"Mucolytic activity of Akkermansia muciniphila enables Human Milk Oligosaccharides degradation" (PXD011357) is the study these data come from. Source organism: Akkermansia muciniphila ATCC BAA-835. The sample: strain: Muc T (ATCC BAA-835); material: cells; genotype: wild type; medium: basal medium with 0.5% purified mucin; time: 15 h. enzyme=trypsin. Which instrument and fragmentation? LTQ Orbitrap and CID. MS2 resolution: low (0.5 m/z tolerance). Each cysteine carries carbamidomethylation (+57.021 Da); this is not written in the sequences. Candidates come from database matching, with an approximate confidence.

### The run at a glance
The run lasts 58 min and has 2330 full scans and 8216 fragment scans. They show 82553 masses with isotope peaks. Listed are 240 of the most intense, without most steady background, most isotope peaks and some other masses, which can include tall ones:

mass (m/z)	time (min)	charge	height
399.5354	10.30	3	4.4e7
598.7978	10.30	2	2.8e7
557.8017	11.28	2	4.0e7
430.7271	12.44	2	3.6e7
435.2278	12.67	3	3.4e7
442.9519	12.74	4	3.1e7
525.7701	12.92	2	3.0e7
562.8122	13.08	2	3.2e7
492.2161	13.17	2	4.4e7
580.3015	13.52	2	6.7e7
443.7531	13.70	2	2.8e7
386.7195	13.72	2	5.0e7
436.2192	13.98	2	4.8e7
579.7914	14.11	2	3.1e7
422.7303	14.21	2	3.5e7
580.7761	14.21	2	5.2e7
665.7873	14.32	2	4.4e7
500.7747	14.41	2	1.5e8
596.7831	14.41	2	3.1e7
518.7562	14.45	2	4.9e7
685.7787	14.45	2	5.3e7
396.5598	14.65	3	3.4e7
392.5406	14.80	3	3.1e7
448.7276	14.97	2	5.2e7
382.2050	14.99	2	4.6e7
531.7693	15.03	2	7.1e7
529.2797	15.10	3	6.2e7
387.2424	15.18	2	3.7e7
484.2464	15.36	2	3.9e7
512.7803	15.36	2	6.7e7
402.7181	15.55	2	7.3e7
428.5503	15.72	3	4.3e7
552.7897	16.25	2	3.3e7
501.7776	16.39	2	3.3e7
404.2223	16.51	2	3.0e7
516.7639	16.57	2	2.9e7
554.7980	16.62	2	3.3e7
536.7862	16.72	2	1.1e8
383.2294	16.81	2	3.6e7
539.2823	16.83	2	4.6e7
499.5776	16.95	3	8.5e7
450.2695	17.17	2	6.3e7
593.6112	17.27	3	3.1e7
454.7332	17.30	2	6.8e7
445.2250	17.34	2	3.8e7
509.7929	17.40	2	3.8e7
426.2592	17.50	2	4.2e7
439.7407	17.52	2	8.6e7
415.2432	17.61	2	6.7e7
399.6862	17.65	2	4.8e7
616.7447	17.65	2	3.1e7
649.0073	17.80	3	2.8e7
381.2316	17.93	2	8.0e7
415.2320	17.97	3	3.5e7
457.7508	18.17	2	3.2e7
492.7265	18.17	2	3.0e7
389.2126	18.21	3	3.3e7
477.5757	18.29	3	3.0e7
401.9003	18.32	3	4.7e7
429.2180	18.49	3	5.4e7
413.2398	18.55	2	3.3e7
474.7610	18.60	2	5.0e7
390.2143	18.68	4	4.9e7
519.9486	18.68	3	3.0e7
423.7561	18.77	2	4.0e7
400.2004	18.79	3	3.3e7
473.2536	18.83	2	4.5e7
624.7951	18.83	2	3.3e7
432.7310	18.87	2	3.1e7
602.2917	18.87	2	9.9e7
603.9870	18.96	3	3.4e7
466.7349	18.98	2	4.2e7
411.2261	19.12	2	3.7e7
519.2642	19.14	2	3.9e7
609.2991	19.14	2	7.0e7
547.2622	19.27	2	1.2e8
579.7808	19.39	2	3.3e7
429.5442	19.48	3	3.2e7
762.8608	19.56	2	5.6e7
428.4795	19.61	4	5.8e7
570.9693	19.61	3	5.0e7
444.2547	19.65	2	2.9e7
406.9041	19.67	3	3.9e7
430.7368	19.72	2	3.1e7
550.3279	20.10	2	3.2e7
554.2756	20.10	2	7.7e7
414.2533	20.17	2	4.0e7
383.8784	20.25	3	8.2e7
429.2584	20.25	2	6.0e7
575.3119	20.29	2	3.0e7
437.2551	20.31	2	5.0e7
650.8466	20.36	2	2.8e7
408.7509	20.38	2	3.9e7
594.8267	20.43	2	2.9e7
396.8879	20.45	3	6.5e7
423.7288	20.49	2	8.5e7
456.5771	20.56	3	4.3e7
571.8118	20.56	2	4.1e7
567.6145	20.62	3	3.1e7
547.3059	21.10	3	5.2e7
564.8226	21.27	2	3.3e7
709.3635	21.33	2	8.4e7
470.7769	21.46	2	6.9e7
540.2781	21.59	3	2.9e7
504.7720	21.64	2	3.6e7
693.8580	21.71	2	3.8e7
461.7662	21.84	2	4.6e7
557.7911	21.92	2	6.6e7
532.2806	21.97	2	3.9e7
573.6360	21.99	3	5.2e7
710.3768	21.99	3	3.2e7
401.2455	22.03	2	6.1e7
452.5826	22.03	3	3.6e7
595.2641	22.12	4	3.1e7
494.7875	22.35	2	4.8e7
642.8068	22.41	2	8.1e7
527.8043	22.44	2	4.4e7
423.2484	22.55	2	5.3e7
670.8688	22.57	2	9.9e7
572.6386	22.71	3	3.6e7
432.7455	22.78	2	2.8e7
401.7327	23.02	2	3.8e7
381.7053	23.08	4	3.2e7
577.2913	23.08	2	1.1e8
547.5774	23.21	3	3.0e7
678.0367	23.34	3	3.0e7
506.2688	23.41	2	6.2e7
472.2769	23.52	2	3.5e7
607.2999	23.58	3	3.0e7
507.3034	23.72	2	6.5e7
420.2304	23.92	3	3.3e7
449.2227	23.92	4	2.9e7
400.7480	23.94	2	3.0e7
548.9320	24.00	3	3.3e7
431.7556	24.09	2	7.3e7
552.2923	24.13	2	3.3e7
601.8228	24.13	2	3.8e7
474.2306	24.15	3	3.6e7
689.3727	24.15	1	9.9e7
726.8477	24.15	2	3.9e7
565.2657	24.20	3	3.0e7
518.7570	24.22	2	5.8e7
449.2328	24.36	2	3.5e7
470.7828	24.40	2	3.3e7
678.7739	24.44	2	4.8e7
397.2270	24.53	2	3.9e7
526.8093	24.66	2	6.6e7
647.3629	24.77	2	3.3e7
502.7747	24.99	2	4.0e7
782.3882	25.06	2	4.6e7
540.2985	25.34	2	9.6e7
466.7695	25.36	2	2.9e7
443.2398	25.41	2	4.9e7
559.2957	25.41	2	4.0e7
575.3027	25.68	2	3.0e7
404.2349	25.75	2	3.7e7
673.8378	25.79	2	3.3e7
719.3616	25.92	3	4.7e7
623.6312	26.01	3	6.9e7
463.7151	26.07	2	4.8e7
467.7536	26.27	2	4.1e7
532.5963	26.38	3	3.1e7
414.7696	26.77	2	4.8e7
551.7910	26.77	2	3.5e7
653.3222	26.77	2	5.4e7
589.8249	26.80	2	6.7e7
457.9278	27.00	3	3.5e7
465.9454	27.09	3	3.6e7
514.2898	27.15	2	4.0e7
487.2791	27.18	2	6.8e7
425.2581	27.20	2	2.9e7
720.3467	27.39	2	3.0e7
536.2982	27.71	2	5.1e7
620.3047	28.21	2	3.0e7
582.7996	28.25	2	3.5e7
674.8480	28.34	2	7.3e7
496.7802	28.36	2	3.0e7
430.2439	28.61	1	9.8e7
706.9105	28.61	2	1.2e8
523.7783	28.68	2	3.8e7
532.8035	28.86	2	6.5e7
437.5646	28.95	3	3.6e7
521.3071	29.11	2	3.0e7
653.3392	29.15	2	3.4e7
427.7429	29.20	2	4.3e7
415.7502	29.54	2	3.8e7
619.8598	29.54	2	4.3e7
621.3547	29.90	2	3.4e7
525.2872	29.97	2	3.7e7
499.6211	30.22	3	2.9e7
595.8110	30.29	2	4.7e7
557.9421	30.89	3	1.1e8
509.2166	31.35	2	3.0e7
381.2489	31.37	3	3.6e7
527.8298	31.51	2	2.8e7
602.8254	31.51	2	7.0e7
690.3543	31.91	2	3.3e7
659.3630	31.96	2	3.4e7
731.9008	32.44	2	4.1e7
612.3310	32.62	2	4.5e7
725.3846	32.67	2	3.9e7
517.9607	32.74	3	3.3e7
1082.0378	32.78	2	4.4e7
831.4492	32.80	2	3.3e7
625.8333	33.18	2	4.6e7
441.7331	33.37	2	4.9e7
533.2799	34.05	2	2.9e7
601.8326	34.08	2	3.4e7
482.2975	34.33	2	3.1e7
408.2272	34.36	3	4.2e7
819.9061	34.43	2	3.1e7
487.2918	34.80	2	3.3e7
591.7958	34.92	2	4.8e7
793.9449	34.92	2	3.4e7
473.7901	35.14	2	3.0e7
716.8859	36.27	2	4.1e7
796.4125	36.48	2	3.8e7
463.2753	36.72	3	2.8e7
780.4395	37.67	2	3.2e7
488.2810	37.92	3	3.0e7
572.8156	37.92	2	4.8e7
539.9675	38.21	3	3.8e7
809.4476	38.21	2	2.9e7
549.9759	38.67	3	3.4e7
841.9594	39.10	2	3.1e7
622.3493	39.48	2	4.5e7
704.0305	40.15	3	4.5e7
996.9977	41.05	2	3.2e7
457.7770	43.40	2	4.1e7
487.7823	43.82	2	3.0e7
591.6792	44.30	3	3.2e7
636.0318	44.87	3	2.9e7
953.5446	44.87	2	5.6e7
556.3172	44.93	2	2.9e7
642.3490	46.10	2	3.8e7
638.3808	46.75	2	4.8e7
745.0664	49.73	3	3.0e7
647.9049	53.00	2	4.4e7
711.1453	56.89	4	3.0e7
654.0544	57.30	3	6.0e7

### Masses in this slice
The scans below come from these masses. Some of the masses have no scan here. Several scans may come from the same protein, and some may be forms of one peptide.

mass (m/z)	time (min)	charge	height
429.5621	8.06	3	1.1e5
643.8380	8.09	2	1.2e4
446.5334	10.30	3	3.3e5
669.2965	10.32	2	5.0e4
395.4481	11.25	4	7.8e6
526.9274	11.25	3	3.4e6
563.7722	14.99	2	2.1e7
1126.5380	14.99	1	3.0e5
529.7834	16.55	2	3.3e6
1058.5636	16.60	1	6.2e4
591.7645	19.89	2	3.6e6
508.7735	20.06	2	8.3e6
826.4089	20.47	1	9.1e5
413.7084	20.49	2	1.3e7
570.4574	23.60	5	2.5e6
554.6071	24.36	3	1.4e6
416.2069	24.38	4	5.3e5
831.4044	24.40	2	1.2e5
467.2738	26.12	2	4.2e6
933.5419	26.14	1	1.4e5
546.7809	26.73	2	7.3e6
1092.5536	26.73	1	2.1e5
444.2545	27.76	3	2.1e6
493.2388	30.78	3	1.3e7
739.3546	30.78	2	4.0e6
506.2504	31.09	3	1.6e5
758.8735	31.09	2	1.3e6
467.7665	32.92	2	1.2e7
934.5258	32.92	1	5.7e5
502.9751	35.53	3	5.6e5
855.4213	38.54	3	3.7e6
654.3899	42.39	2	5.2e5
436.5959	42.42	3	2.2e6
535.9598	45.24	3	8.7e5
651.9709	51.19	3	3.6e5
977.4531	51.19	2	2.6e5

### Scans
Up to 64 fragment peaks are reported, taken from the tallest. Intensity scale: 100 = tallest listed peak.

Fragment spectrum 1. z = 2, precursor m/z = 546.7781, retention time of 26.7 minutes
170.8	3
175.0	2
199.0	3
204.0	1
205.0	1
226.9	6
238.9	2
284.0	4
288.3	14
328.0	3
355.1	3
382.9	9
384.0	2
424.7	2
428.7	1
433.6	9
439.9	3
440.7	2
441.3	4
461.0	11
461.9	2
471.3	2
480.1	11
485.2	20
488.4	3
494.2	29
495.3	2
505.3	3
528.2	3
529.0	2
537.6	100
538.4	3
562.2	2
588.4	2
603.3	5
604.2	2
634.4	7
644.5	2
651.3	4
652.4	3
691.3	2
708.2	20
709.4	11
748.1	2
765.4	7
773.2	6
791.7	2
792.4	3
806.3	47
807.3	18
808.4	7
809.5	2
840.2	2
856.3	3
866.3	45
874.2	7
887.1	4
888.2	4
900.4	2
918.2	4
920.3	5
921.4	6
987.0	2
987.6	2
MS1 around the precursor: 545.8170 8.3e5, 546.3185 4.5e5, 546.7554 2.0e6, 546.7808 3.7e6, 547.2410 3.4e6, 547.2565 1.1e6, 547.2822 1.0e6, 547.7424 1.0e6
Annotation: {"288.3": "y2", "433.6": "y7^2+", "441.3": "b4-18", "488.4": "y4-17", "505.3": "y4", "537.6": "parent-18^2+", "588.4": "b5", "634.4": "y5", "765.4": "y6", "866.3": "y7", "900.4": "b8-18"}
Best match: LLTMECGIR (prob. 0.90)
Source protein: Aminoglycoside phosphotransferase domain-containing protein (Amuc_0030, B2UL88)

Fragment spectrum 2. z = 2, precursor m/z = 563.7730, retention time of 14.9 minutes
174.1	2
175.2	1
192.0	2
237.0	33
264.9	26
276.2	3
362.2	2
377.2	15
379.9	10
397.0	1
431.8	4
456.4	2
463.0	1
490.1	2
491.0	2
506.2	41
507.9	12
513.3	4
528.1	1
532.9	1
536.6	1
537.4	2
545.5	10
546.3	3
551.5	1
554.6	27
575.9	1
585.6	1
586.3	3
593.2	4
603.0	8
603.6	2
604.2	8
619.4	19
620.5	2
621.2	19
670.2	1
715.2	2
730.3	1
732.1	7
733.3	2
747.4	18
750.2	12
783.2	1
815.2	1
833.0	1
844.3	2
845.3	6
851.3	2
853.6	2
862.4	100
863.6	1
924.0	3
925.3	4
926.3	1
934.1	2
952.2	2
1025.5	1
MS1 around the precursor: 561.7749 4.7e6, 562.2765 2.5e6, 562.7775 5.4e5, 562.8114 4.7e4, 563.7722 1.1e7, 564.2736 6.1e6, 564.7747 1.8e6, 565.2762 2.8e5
Annotation: {"237.0": "a2", "264.9": "b2", "276.2": "y2", "377.2": "y3", "379.9": "b3", "431.8": "y7^2+", "506.2": "y4", "507.9": "b4", "513.3": "y8^2+", "554.6": "parent-18^2+", "593.2": "a5", "604.2": "b5-17", "619.4": "y5", "620.5": "y5 M+1", "621.2": "b5", "732.1": "b6-18", "747.4": "y6", "750.2": "b6", "844.3": "y7-18", "845.3": "y7-17", "851.3": "b7", "862.4": "y7", "952.2": "b8"}
Best match: TYDQIETTR (prob. 0.99)
Source protein: Aminoglycoside phosphotransferase domain-containing protein (Amuc_0030, B2UL88)

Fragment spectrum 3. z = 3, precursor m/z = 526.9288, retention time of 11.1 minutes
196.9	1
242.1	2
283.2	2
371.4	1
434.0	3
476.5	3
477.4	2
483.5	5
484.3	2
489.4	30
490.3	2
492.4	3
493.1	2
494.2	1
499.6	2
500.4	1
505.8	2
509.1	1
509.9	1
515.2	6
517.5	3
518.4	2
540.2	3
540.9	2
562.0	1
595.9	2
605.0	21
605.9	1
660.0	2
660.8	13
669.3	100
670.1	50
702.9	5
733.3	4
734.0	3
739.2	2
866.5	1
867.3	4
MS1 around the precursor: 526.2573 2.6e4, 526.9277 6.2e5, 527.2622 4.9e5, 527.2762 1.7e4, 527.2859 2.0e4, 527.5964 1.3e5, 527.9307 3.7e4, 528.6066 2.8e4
Annotation: {"283.2": "y4^2+", "489.4": "y11^3+", "540.2": "y8^2+", "595.9": "y9-18^2+", "605.0": "y9^2+", "660.8": "y10-17^2+ or y10-18^2+", "669.3": "y10^2+", "702.9": "b11^2+", "733.3": "y11^2+"}
Best match: LKEEQCPEAYRR (prob. 0.99)
Source protein: Aminoglycoside phosphotransferase domain-containing protein (Amuc_0030, B2UL88)

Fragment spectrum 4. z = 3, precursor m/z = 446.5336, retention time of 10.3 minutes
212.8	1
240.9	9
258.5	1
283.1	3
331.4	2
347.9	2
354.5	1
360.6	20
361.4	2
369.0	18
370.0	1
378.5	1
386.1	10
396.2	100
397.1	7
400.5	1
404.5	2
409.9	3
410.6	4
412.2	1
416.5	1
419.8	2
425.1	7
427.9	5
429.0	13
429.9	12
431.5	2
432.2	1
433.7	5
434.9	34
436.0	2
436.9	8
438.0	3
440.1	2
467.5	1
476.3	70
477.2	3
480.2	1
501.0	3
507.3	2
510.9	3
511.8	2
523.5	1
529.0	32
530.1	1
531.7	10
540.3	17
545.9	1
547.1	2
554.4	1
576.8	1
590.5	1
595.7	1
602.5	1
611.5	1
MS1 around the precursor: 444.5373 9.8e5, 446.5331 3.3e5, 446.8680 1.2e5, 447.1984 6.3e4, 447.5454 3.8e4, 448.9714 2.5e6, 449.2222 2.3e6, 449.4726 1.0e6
Annotation: {"360.6": "y8^3+", "369.0": "b3-18", "370.0": "b3-18 M+1", "396.2": "y6^2+", "476.3": "y7^2+ or y3-18", "529.0": "b4-18", "530.1": "b4-18 M+1", "540.3": "y8^2+"}
Best match: EEQCPEAYRR (prob. 0.90)
Source protein: Aminoglycoside phosphotransferase domain-containing protein (Amuc_0030, B2UL88)

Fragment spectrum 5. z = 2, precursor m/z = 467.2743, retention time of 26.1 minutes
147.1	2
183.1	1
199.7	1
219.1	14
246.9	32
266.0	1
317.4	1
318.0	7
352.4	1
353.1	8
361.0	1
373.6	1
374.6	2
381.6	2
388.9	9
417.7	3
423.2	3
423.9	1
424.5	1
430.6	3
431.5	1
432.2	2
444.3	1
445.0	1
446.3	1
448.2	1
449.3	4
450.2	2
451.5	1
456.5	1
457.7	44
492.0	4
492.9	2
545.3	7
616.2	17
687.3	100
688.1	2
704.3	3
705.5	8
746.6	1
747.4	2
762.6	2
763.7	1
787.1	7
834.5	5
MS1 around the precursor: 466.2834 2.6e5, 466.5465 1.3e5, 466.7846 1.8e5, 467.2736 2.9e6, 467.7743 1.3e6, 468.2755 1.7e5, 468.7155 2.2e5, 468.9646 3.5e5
Annotation: {"219.1": "a2", "246.9": "b2", "318.0": "b3", "388.9": "b4", "417.7": "y8^2+", "545.3": "y5", "616.2": "y6", "687.3": "y7", "787.1": "b8", "834.5": "y8"}
Best match: VFAAGELVK (prob. 0.99)
Source protein: Xaa-Pro aminopeptidase (Amuc_1106, B2UR47)

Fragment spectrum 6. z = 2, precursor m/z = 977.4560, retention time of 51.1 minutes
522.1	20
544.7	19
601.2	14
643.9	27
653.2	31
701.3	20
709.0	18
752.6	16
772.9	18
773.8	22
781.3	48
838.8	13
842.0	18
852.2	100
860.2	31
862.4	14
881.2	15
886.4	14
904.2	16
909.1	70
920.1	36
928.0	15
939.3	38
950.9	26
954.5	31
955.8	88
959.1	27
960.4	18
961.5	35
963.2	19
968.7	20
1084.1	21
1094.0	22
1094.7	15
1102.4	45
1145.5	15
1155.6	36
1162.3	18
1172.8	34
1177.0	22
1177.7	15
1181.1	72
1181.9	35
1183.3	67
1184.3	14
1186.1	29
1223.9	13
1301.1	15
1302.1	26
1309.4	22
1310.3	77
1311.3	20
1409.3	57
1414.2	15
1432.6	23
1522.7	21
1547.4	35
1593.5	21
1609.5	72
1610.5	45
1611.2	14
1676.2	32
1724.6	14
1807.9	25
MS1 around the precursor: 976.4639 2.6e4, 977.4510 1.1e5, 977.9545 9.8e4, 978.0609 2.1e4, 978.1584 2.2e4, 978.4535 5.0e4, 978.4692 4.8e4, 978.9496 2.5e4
Annotation: {"522.1": "y4", "653.2": "y5", "781.3": "y6", "852.2": "y7", "860.2": "b8", "963.2": "y8-18", "1102.4": "b10", "1181.1": "y10", "1181.9": "y10 M+1", "1310.3": "y11", "1311.3": "y11 M+1", "1409.3": "y12", "1432.6": "b13", "1522.7": "y13", "1547.4": "b14", "1593.5": "y14", "1724.6": "y15"}
Best match: TQMALVESIEAQMDEMK (prob. 0.99)
Source protein: Aminoglycoside phosphotransferase domain-containing protein (Amuc_0030, B2UL88)

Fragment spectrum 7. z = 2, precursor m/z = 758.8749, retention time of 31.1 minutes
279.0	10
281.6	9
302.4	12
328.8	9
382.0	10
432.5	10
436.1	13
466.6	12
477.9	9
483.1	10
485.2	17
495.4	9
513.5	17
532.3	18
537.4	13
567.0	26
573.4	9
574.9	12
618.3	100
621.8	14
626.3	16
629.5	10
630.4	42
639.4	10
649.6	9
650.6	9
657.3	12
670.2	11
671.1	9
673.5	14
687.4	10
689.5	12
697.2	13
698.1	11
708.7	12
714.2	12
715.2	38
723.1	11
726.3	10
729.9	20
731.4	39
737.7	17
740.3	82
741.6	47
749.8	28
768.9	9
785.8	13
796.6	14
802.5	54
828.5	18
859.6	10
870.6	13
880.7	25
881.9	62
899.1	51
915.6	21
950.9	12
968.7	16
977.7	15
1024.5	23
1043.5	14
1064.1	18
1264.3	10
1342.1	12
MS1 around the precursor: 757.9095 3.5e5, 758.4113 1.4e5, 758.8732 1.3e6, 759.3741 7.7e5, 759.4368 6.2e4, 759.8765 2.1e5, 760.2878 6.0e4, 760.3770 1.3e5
Annotation: {"618.3": "y5", "697.2": "b6-18", "715.2": "b6", "731.4": "y6", "749.8": "parent-18^2+", "802.5": "y7", "915.6": "y8", "1043.5": "y9"}
Best match: ETNEQIAIWEGAR (prob. 0.99)
Source protein: Xaa-Pro aminopeptidase (Amuc_1106, B2UR47)

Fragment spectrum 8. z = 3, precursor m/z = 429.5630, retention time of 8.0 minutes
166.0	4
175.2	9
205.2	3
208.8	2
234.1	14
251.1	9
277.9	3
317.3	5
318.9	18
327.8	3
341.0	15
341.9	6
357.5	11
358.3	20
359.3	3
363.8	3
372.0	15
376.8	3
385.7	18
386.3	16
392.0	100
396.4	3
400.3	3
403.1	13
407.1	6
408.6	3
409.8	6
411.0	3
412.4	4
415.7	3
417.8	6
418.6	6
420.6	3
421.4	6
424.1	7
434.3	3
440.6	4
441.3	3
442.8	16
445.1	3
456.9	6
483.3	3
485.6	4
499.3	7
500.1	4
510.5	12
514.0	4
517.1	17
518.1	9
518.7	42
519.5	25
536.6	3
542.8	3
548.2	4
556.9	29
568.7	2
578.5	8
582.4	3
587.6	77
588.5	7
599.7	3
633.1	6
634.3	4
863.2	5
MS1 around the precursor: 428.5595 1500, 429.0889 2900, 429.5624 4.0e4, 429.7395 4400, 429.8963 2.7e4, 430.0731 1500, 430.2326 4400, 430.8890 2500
Annotation: {"175.2": "y1", "251.1": "b2", "385.7": "b6^2+", "392.0": "y9^3+ or y6^2+", "403.1": "y3", "407.1": "b3", "440.6": "y7^2+", "442.8": "b7^2+", "517.1": "y4", "518.7": "y8^2+", "556.9": "b9^2+", "587.6": "y9^2+"}
Best match: IHRPEHNLDR (prob. 0.99)
Source protein: Aminoglycoside phosphotransferase domain-containing protein (Amuc_0030, B2UL88)

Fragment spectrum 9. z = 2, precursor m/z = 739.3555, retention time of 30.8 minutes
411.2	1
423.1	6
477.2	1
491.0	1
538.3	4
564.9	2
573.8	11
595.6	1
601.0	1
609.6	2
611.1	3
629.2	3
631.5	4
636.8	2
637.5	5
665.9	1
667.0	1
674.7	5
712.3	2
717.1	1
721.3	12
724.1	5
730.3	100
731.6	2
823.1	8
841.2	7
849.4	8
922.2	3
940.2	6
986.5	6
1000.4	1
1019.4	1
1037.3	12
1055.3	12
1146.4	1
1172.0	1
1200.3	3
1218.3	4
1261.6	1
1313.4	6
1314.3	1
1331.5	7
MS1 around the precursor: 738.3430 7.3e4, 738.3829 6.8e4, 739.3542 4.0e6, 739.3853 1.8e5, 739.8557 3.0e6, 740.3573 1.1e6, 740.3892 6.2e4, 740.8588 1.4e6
Annotation: {"423.1": "y3", "538.3": "y4", "573.8": "y9^2+", "611.1": "b5-18", "629.2": "b5", "631.5": "y10^2+", "637.5": "y5", "674.7": "y11^2+", "724.1": "b6-18", "730.3": "parent-18^2+", "823.1": "b7-18", "841.2": "b7", "849.4": "y7", "922.2": "b8-18", "940.2": "b8", "986.5": "y8", "1037.3": "b9-18", "1055.3": "b9", "1200.3": "b10-18", "1218.3": "b10", "1313.4": "b11-18", "1314.3": "b11-18 M+1"}
Best match: ESDCHLVVDYLK (prob. 0.99)
Source protein: Aminoglycoside phosphotransferase domain-containing protein (Amuc_0030, B2UL88)

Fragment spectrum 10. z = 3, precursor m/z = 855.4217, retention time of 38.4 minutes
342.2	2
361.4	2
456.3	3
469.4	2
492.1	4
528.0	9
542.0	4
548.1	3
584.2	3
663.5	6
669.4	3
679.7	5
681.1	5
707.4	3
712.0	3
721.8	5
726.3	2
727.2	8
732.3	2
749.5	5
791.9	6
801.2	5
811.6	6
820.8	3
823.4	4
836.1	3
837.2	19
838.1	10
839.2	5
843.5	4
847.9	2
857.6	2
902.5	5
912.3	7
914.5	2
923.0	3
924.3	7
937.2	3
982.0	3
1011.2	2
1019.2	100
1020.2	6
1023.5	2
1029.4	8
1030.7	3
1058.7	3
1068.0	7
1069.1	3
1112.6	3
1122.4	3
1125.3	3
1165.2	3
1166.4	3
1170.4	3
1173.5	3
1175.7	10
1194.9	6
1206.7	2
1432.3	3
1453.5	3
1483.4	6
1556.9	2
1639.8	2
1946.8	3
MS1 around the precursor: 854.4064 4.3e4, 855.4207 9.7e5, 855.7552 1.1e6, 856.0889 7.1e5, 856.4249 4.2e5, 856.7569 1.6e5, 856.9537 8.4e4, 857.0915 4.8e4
Annotation: {"528.0": "y13^3+", "811.6": "b8", "836.1": "b16^2+", "937.2": "b18^2+", "1019.2": "y18^2+", "1122.4": "y9", "1125.3": "y20^2+", "1175.7": "y21^2+", "1453.5": "y12"}
Best match: TLTLVPSVDGKPYALDSDGNCWR (prob. 0.90)
Source protein: Aminoglycoside phosphotransferase domain-containing protein (Amuc_0030, B2UL88)

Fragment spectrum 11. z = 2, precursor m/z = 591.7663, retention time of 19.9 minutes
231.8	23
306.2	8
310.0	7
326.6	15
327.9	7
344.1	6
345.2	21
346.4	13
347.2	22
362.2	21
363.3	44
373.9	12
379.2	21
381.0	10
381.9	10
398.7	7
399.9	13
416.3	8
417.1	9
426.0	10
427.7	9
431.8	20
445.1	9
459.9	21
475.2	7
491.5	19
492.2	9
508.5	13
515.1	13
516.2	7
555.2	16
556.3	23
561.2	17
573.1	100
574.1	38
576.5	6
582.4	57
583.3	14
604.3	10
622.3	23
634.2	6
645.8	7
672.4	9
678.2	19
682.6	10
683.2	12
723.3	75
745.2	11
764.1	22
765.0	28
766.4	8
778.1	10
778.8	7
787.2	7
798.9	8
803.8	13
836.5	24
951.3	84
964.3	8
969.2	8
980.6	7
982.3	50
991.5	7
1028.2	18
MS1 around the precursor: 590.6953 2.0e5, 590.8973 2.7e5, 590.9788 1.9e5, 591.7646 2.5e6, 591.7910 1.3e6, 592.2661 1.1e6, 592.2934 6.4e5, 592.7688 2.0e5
Annotation: {"347.2": "b3", "362.2": "y3-17 or y6^2+", "379.2": "y3", "556.3": "y9^2+", "561.2": "b5", "582.4": "parent-18^2+", "604.3": "y5-18", "622.3": "y5", "723.3": "y6", "787.2": "b7-17", "836.5": "y7", "951.3": "y8", "991.5": "b9-17"}
Best match: ACDITNEGFR (prob. 0.99)
Source protein: Xaa-Pro aminopeptidase (Amuc_1106, B2UR47)

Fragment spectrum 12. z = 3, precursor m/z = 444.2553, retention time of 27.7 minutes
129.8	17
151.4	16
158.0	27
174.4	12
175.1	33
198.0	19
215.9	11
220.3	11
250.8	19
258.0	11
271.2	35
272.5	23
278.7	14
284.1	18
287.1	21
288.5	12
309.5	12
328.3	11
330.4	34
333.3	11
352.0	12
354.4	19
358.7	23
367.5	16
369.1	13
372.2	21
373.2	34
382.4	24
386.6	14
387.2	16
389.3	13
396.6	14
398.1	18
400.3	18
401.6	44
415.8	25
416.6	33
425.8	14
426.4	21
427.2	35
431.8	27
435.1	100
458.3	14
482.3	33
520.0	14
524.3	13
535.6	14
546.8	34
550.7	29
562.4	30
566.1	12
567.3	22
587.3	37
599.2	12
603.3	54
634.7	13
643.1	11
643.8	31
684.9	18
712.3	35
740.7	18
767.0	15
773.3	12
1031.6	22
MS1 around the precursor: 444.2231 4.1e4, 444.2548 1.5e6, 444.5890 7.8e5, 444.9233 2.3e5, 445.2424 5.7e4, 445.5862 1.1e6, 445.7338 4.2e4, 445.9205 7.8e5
Annotation: no assignments
Best match: no confident match

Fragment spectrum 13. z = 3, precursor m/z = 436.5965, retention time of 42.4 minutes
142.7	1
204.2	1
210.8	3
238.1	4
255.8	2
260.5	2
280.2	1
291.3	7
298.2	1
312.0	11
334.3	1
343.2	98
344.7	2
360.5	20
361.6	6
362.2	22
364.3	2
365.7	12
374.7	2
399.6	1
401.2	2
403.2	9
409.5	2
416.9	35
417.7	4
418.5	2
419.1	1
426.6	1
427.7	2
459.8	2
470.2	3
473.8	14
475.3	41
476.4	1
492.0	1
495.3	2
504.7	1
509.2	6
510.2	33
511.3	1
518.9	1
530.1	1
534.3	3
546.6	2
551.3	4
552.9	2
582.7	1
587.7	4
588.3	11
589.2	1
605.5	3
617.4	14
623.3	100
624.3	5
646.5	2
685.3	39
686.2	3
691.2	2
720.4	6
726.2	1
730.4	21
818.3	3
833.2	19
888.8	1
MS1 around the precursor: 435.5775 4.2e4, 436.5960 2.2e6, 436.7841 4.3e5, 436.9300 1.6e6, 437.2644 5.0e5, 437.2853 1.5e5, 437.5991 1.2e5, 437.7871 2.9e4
Annotation: {"238.1": "y5^2+", "255.8": "b4^2+", "291.3": "y3", "312.0": "b5^2+", "343.2": "y7^2+", "360.5": "b6^2+", "362.2": "y4", "416.9": "b7^2+", "473.8": "b8^2+ or y9^2+", "475.3": "y5", "476.4": "y5 M+1", "509.2": "b9^2+", "510.2": "b4", "511.3": "b4 M+1", "552.9": "b10^2+", "588.3": "y6", "589.2": "y6 M+1", "623.3": "b5", "624.3": "b5 M+1", "685.3": "y7", "686.2": "y7 M+1", "720.4": "b6"}
Best match: KFSFLPIIASGK (prob. 0.99)
Source protein: Xaa-Pro aminopeptidase (Amuc_1106, B2UR47)

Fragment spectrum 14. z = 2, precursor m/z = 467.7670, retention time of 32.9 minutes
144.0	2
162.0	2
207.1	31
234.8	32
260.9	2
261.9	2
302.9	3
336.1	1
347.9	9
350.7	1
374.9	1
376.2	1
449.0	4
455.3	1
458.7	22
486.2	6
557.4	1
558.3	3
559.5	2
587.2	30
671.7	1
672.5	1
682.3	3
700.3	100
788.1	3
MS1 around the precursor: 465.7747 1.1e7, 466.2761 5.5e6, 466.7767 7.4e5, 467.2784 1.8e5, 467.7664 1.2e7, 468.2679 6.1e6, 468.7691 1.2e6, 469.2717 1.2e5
Annotation: {"207.1": "a2", "234.8": "b2", "347.9": "b3", "449.0": "b4", "458.7": "parent-18^2+", "486.2": "y4", "587.2": "y5", "682.3": "y6-18", "700.3": "y6", "788.1": "b7"}
Best match: SFLTPLEK (prob. 0.99)
Source protein: Aminoglycoside phosphotransferase domain-containing protein (Amuc_0030, B2UL88)

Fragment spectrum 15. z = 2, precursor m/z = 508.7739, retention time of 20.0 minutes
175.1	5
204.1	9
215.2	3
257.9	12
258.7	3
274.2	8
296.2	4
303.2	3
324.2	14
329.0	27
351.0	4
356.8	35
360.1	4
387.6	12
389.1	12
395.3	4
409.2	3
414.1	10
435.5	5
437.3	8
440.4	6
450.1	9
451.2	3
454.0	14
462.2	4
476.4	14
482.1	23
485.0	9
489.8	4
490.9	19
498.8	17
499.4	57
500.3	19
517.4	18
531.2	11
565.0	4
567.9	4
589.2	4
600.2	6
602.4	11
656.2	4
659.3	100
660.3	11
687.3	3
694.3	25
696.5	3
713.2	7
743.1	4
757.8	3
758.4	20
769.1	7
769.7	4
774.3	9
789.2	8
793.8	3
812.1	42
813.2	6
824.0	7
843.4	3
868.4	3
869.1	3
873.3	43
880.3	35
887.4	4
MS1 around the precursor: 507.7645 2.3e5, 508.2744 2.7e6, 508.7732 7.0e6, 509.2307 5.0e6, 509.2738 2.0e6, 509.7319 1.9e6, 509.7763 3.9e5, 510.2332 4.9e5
Annotation: {"175.1": "y1", "215.2": "a2", "274.2": "y2", "389.1": "y3", "499.4": "parent-18^2+", "517.4": "y4", "687.3": "y6", "774.3": "y7"}
Best match: ELSGIQDVR (prob. 0.95)
Source protein: Xaa-Pro aminopeptidase (Amuc_1106, B2UR47)

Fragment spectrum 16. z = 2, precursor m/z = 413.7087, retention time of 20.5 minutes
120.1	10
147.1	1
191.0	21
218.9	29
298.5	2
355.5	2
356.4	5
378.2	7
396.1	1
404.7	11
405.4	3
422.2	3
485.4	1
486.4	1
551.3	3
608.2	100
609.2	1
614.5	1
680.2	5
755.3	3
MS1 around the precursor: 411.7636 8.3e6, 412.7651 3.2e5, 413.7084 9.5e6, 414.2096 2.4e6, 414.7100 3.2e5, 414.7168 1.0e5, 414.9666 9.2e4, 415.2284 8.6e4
Annotation: {"120.1": "immonium F", "147.1": "y1", "191.0": "a2", "218.9": "b2", "378.2": "y6^2+", "404.7": "parent-18^2+", "422.2": "y3", "551.3": "y4", "608.2": "y5", "609.2": "y5 M+1", "680.2": "b6", "755.3": "y6"}
Best match: AFGEFQK (prob. 0.99)
Source protein: Aminoglycoside phosphotransferase domain-containing protein (Amuc_0030, B2UL88)

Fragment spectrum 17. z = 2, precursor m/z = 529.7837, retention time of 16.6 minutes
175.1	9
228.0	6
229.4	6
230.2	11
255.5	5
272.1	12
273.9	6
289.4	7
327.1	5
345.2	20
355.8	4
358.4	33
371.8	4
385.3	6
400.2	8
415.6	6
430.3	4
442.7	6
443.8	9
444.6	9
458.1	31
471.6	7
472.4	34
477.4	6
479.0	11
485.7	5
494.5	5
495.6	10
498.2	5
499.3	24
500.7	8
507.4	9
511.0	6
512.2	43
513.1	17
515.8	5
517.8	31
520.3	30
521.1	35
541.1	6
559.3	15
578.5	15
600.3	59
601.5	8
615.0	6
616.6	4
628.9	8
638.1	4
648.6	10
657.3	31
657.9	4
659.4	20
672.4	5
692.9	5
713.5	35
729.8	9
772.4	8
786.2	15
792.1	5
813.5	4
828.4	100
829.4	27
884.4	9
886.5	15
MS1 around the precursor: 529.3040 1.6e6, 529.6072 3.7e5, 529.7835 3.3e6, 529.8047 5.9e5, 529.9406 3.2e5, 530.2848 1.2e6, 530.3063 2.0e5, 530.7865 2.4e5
Annotation: {"175.1": "y1", "272.1": "y2-17", "400.2": "b4", "443.8": "y7^2+", "521.1": "parent-18^2+", "657.3": "b6", "659.4": "y5", "772.4": "y6", "884.4": "b8", "886.5": "y7"}
Best match: TANIEQLNR (prob. 0.99)
Source protein: Acriflavin resistance protein (Amuc_1059, B2UR00)

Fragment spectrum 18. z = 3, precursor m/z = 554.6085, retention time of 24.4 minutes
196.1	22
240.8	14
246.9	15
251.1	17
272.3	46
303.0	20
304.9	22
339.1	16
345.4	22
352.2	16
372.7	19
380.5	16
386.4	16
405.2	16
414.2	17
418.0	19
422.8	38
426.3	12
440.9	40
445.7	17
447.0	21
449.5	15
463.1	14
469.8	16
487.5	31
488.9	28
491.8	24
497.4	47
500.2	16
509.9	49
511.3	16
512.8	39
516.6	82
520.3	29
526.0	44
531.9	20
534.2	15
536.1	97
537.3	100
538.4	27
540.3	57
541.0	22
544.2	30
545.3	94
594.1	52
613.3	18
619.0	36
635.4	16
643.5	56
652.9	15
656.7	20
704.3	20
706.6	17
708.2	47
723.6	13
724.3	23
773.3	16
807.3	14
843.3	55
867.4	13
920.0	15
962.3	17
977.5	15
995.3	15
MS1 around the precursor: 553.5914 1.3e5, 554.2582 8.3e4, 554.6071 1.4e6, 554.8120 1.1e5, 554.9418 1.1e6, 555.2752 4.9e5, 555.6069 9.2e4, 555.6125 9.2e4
Annotation: {"445.7": "b7^2+", "516.6": "y12^3+", "537.3": "y8^2+", "594.1": "y9^2+", "643.5": "y10^2+", "723.6": "y11^2+"}
Best match: DTCVLHYIQNDKR (prob. 0.99)
Source protein: Xaa-Pro aminopeptidase (Amuc_1106, B2UR47)

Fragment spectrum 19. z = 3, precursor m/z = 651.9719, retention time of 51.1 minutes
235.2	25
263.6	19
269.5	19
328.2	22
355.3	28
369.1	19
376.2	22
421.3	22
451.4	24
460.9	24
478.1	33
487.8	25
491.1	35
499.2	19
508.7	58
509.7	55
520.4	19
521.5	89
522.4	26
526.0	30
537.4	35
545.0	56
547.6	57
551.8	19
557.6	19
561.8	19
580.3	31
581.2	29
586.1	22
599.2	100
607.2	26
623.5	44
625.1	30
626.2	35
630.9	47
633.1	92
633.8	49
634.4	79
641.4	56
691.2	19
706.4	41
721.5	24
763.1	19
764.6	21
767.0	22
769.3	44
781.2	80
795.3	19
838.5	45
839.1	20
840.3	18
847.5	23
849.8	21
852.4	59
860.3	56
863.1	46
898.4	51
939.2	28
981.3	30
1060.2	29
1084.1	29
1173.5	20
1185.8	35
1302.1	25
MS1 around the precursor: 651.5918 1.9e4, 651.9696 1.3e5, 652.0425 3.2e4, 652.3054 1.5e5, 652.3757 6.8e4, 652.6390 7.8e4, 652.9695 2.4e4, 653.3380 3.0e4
Same neutral mass as scan 6, in a different charge state and at about the same time. The peaks in common include scan 6's b8, y6 and y7.
Annotation: {"478.1": "b9-18^2+", "491.1": "y8^2+", "545.0": "b5", "547.6": "y9^2+", "551.8": "b10^2+", "626.2": "b6-18", "763.1": "y6-18", "781.2": "y6", "839.1": "b15^2+", "852.4": "y7", "860.3": "b8", "863.1": "y15^2+", "981.3": "y8", "1173.5": "b11"}
Best match: TQMALVESIEAQMDEMK (prob. 0.99)
Source protein: Aminoglycoside phosphotransferase domain-containing protein (Amuc_0030, B2UL88)

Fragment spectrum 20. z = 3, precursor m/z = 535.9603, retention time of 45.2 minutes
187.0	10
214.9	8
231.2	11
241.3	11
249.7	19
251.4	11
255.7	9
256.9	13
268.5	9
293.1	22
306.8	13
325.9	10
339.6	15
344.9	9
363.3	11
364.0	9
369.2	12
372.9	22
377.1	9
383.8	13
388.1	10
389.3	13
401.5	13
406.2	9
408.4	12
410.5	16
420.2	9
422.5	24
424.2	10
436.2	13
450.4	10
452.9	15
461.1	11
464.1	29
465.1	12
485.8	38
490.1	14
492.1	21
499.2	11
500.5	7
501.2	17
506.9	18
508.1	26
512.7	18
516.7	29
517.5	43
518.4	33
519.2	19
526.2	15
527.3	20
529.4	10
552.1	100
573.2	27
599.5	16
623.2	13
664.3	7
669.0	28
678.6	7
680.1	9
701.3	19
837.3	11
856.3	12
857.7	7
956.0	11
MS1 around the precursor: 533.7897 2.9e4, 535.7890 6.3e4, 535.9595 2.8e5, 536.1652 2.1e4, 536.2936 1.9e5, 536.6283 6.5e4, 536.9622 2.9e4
Annotation: no assignments
Best match: no peptide assigned

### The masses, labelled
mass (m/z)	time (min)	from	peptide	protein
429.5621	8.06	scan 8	IHRPEHNLDR	Aminoglycoside phosphotransferase domain-containing protein (B2UL88)
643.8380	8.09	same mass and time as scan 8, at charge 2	IHRPEHNLDR	Aminoglycoside phosphotransferase domain-containing protein (B2UL88)
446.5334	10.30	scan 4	EEQCPEAYRR	Aminoglycoside phosphotransferase domain-containing protein (B2UL88)
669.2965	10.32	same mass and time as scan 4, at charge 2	EEQCPEAYRR	Aminoglycoside phosphotransferase domain-containing protein (B2UL88)
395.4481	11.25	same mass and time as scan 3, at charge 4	LKEEQCPEAYRR	Aminoglycoside phosphotransferase domain-containing protein (B2UL88)
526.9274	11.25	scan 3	LKEEQCPEAYRR	Aminoglycoside phosphotransferase domain-containing protein (B2UL88)
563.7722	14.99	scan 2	TYDQIETTR	Aminoglycoside phosphotransferase domain-containing protein (B2UL88)
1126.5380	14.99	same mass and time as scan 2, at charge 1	TYDQIETTR	Aminoglycoside phosphotransferase domain-containing protein (B2UL88)
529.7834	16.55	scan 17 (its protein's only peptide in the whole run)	TANIEQLNR	Acriflavin resistance protein (B2UR00) (rests on one peptide)
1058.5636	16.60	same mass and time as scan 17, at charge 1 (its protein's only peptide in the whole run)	TANIEQLNR	Acriflavin resistance protein (B2UR00) (rests on one peptide)
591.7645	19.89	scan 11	ACDITNEGFR	Xaa-Pro aminopeptidase (B2UR47)
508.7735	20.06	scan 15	ELSGIQDVR	Xaa-Pro aminopeptidase (B2UR47)
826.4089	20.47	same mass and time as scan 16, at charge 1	AFGEFQK	Aminoglycoside phosphotransferase domain-containing protein (B2UL88)
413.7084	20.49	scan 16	AFGEFQK	Aminoglycoside phosphotransferase domain-containing protein (B2UL88)
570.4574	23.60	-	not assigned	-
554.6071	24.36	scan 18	DTCVLHYIQNDKR	Xaa-Pro aminopeptidase (B2UR47)
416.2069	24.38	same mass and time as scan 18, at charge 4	DTCVLHYIQNDKR	Xaa-Pro aminopeptidase (B2UR47)
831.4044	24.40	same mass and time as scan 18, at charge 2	DTCVLHYIQNDKR	Xaa-Pro aminopeptidase (B2UR47)
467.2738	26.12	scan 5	VFAAGELVK	Xaa-Pro aminopeptidase (B2UR47)
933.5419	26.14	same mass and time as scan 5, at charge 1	VFAAGELVK	Xaa-Pro aminopeptidase (B2UR47)
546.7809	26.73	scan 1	LLTMECGIR	Aminoglycoside phosphotransferase domain-containing protein (B2UL88)
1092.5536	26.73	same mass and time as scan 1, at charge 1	LLTMECGIR	Aminoglycoside phosphotransferase domain-containing protein (B2UL88)
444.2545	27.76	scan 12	not assigned	-
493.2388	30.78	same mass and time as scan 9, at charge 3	ESDCHLVVDYLK	Aminoglycoside phosphotransferase domain-containing protein (B2UL88)
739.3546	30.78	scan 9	ESDCHLVVDYLK	Aminoglycoside phosphotransferase domain-containing protein (B2UL88)
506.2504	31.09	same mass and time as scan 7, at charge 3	ETNEQIAIWEGAR	Xaa-Pro aminopeptidase (B2UR47)
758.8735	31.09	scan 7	ETNEQIAIWEGAR	Xaa-Pro aminopeptidase (B2UR47)
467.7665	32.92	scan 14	SFLTPLEK	Aminoglycoside phosphotransferase domain-containing protein (B2UL88)
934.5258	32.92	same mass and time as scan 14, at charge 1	SFLTPLEK	Aminoglycoside phosphotransferase domain-containing protein (B2UL88)
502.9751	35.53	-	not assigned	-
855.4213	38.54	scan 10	TLTLVPSVDGKPYALDSDGNCWR	Aminoglycoside phosphotransferase domain-containing protein (B2UL88)
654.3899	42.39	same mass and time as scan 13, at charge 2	KFSFLPIIASGK	Xaa-Pro aminopeptidase (B2UR47)
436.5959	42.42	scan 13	KFSFLPIIASGK	Xaa-Pro aminopeptidase (B2UR47)
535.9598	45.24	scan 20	not assigned	-
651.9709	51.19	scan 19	TQMALVESIEAQMDEMK	Aminoglycoside phosphotransferase domain-containing protein (B2UL88)
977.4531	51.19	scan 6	TQMALVESIEAQMDEMK	Aminoglycoside phosphotransferase domain-containing protein (B2UL88)

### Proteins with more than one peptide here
- Scans 1, 2, 3, 4, 6, 8, 9, 10, 14, 16 and 19: 10 peptides of Aminoglycoside phosphotransferase domain-containing protein (Amuc_0030, B2UL88). These scans cover residues 76-110, 120-128, 136-142, 195-206, 292-299, 308-316, 330-339 and 342-358 of its 364 residues.
- Scans 5, 7, 11, 13, 15 and 18: 6 peptides of Xaa-Pro aminopeptidase (Amuc_1106, B2UR47). These scans cover residues 82-94, 102-110, 188-197, 227-251 and 320-328 of its 427 residues.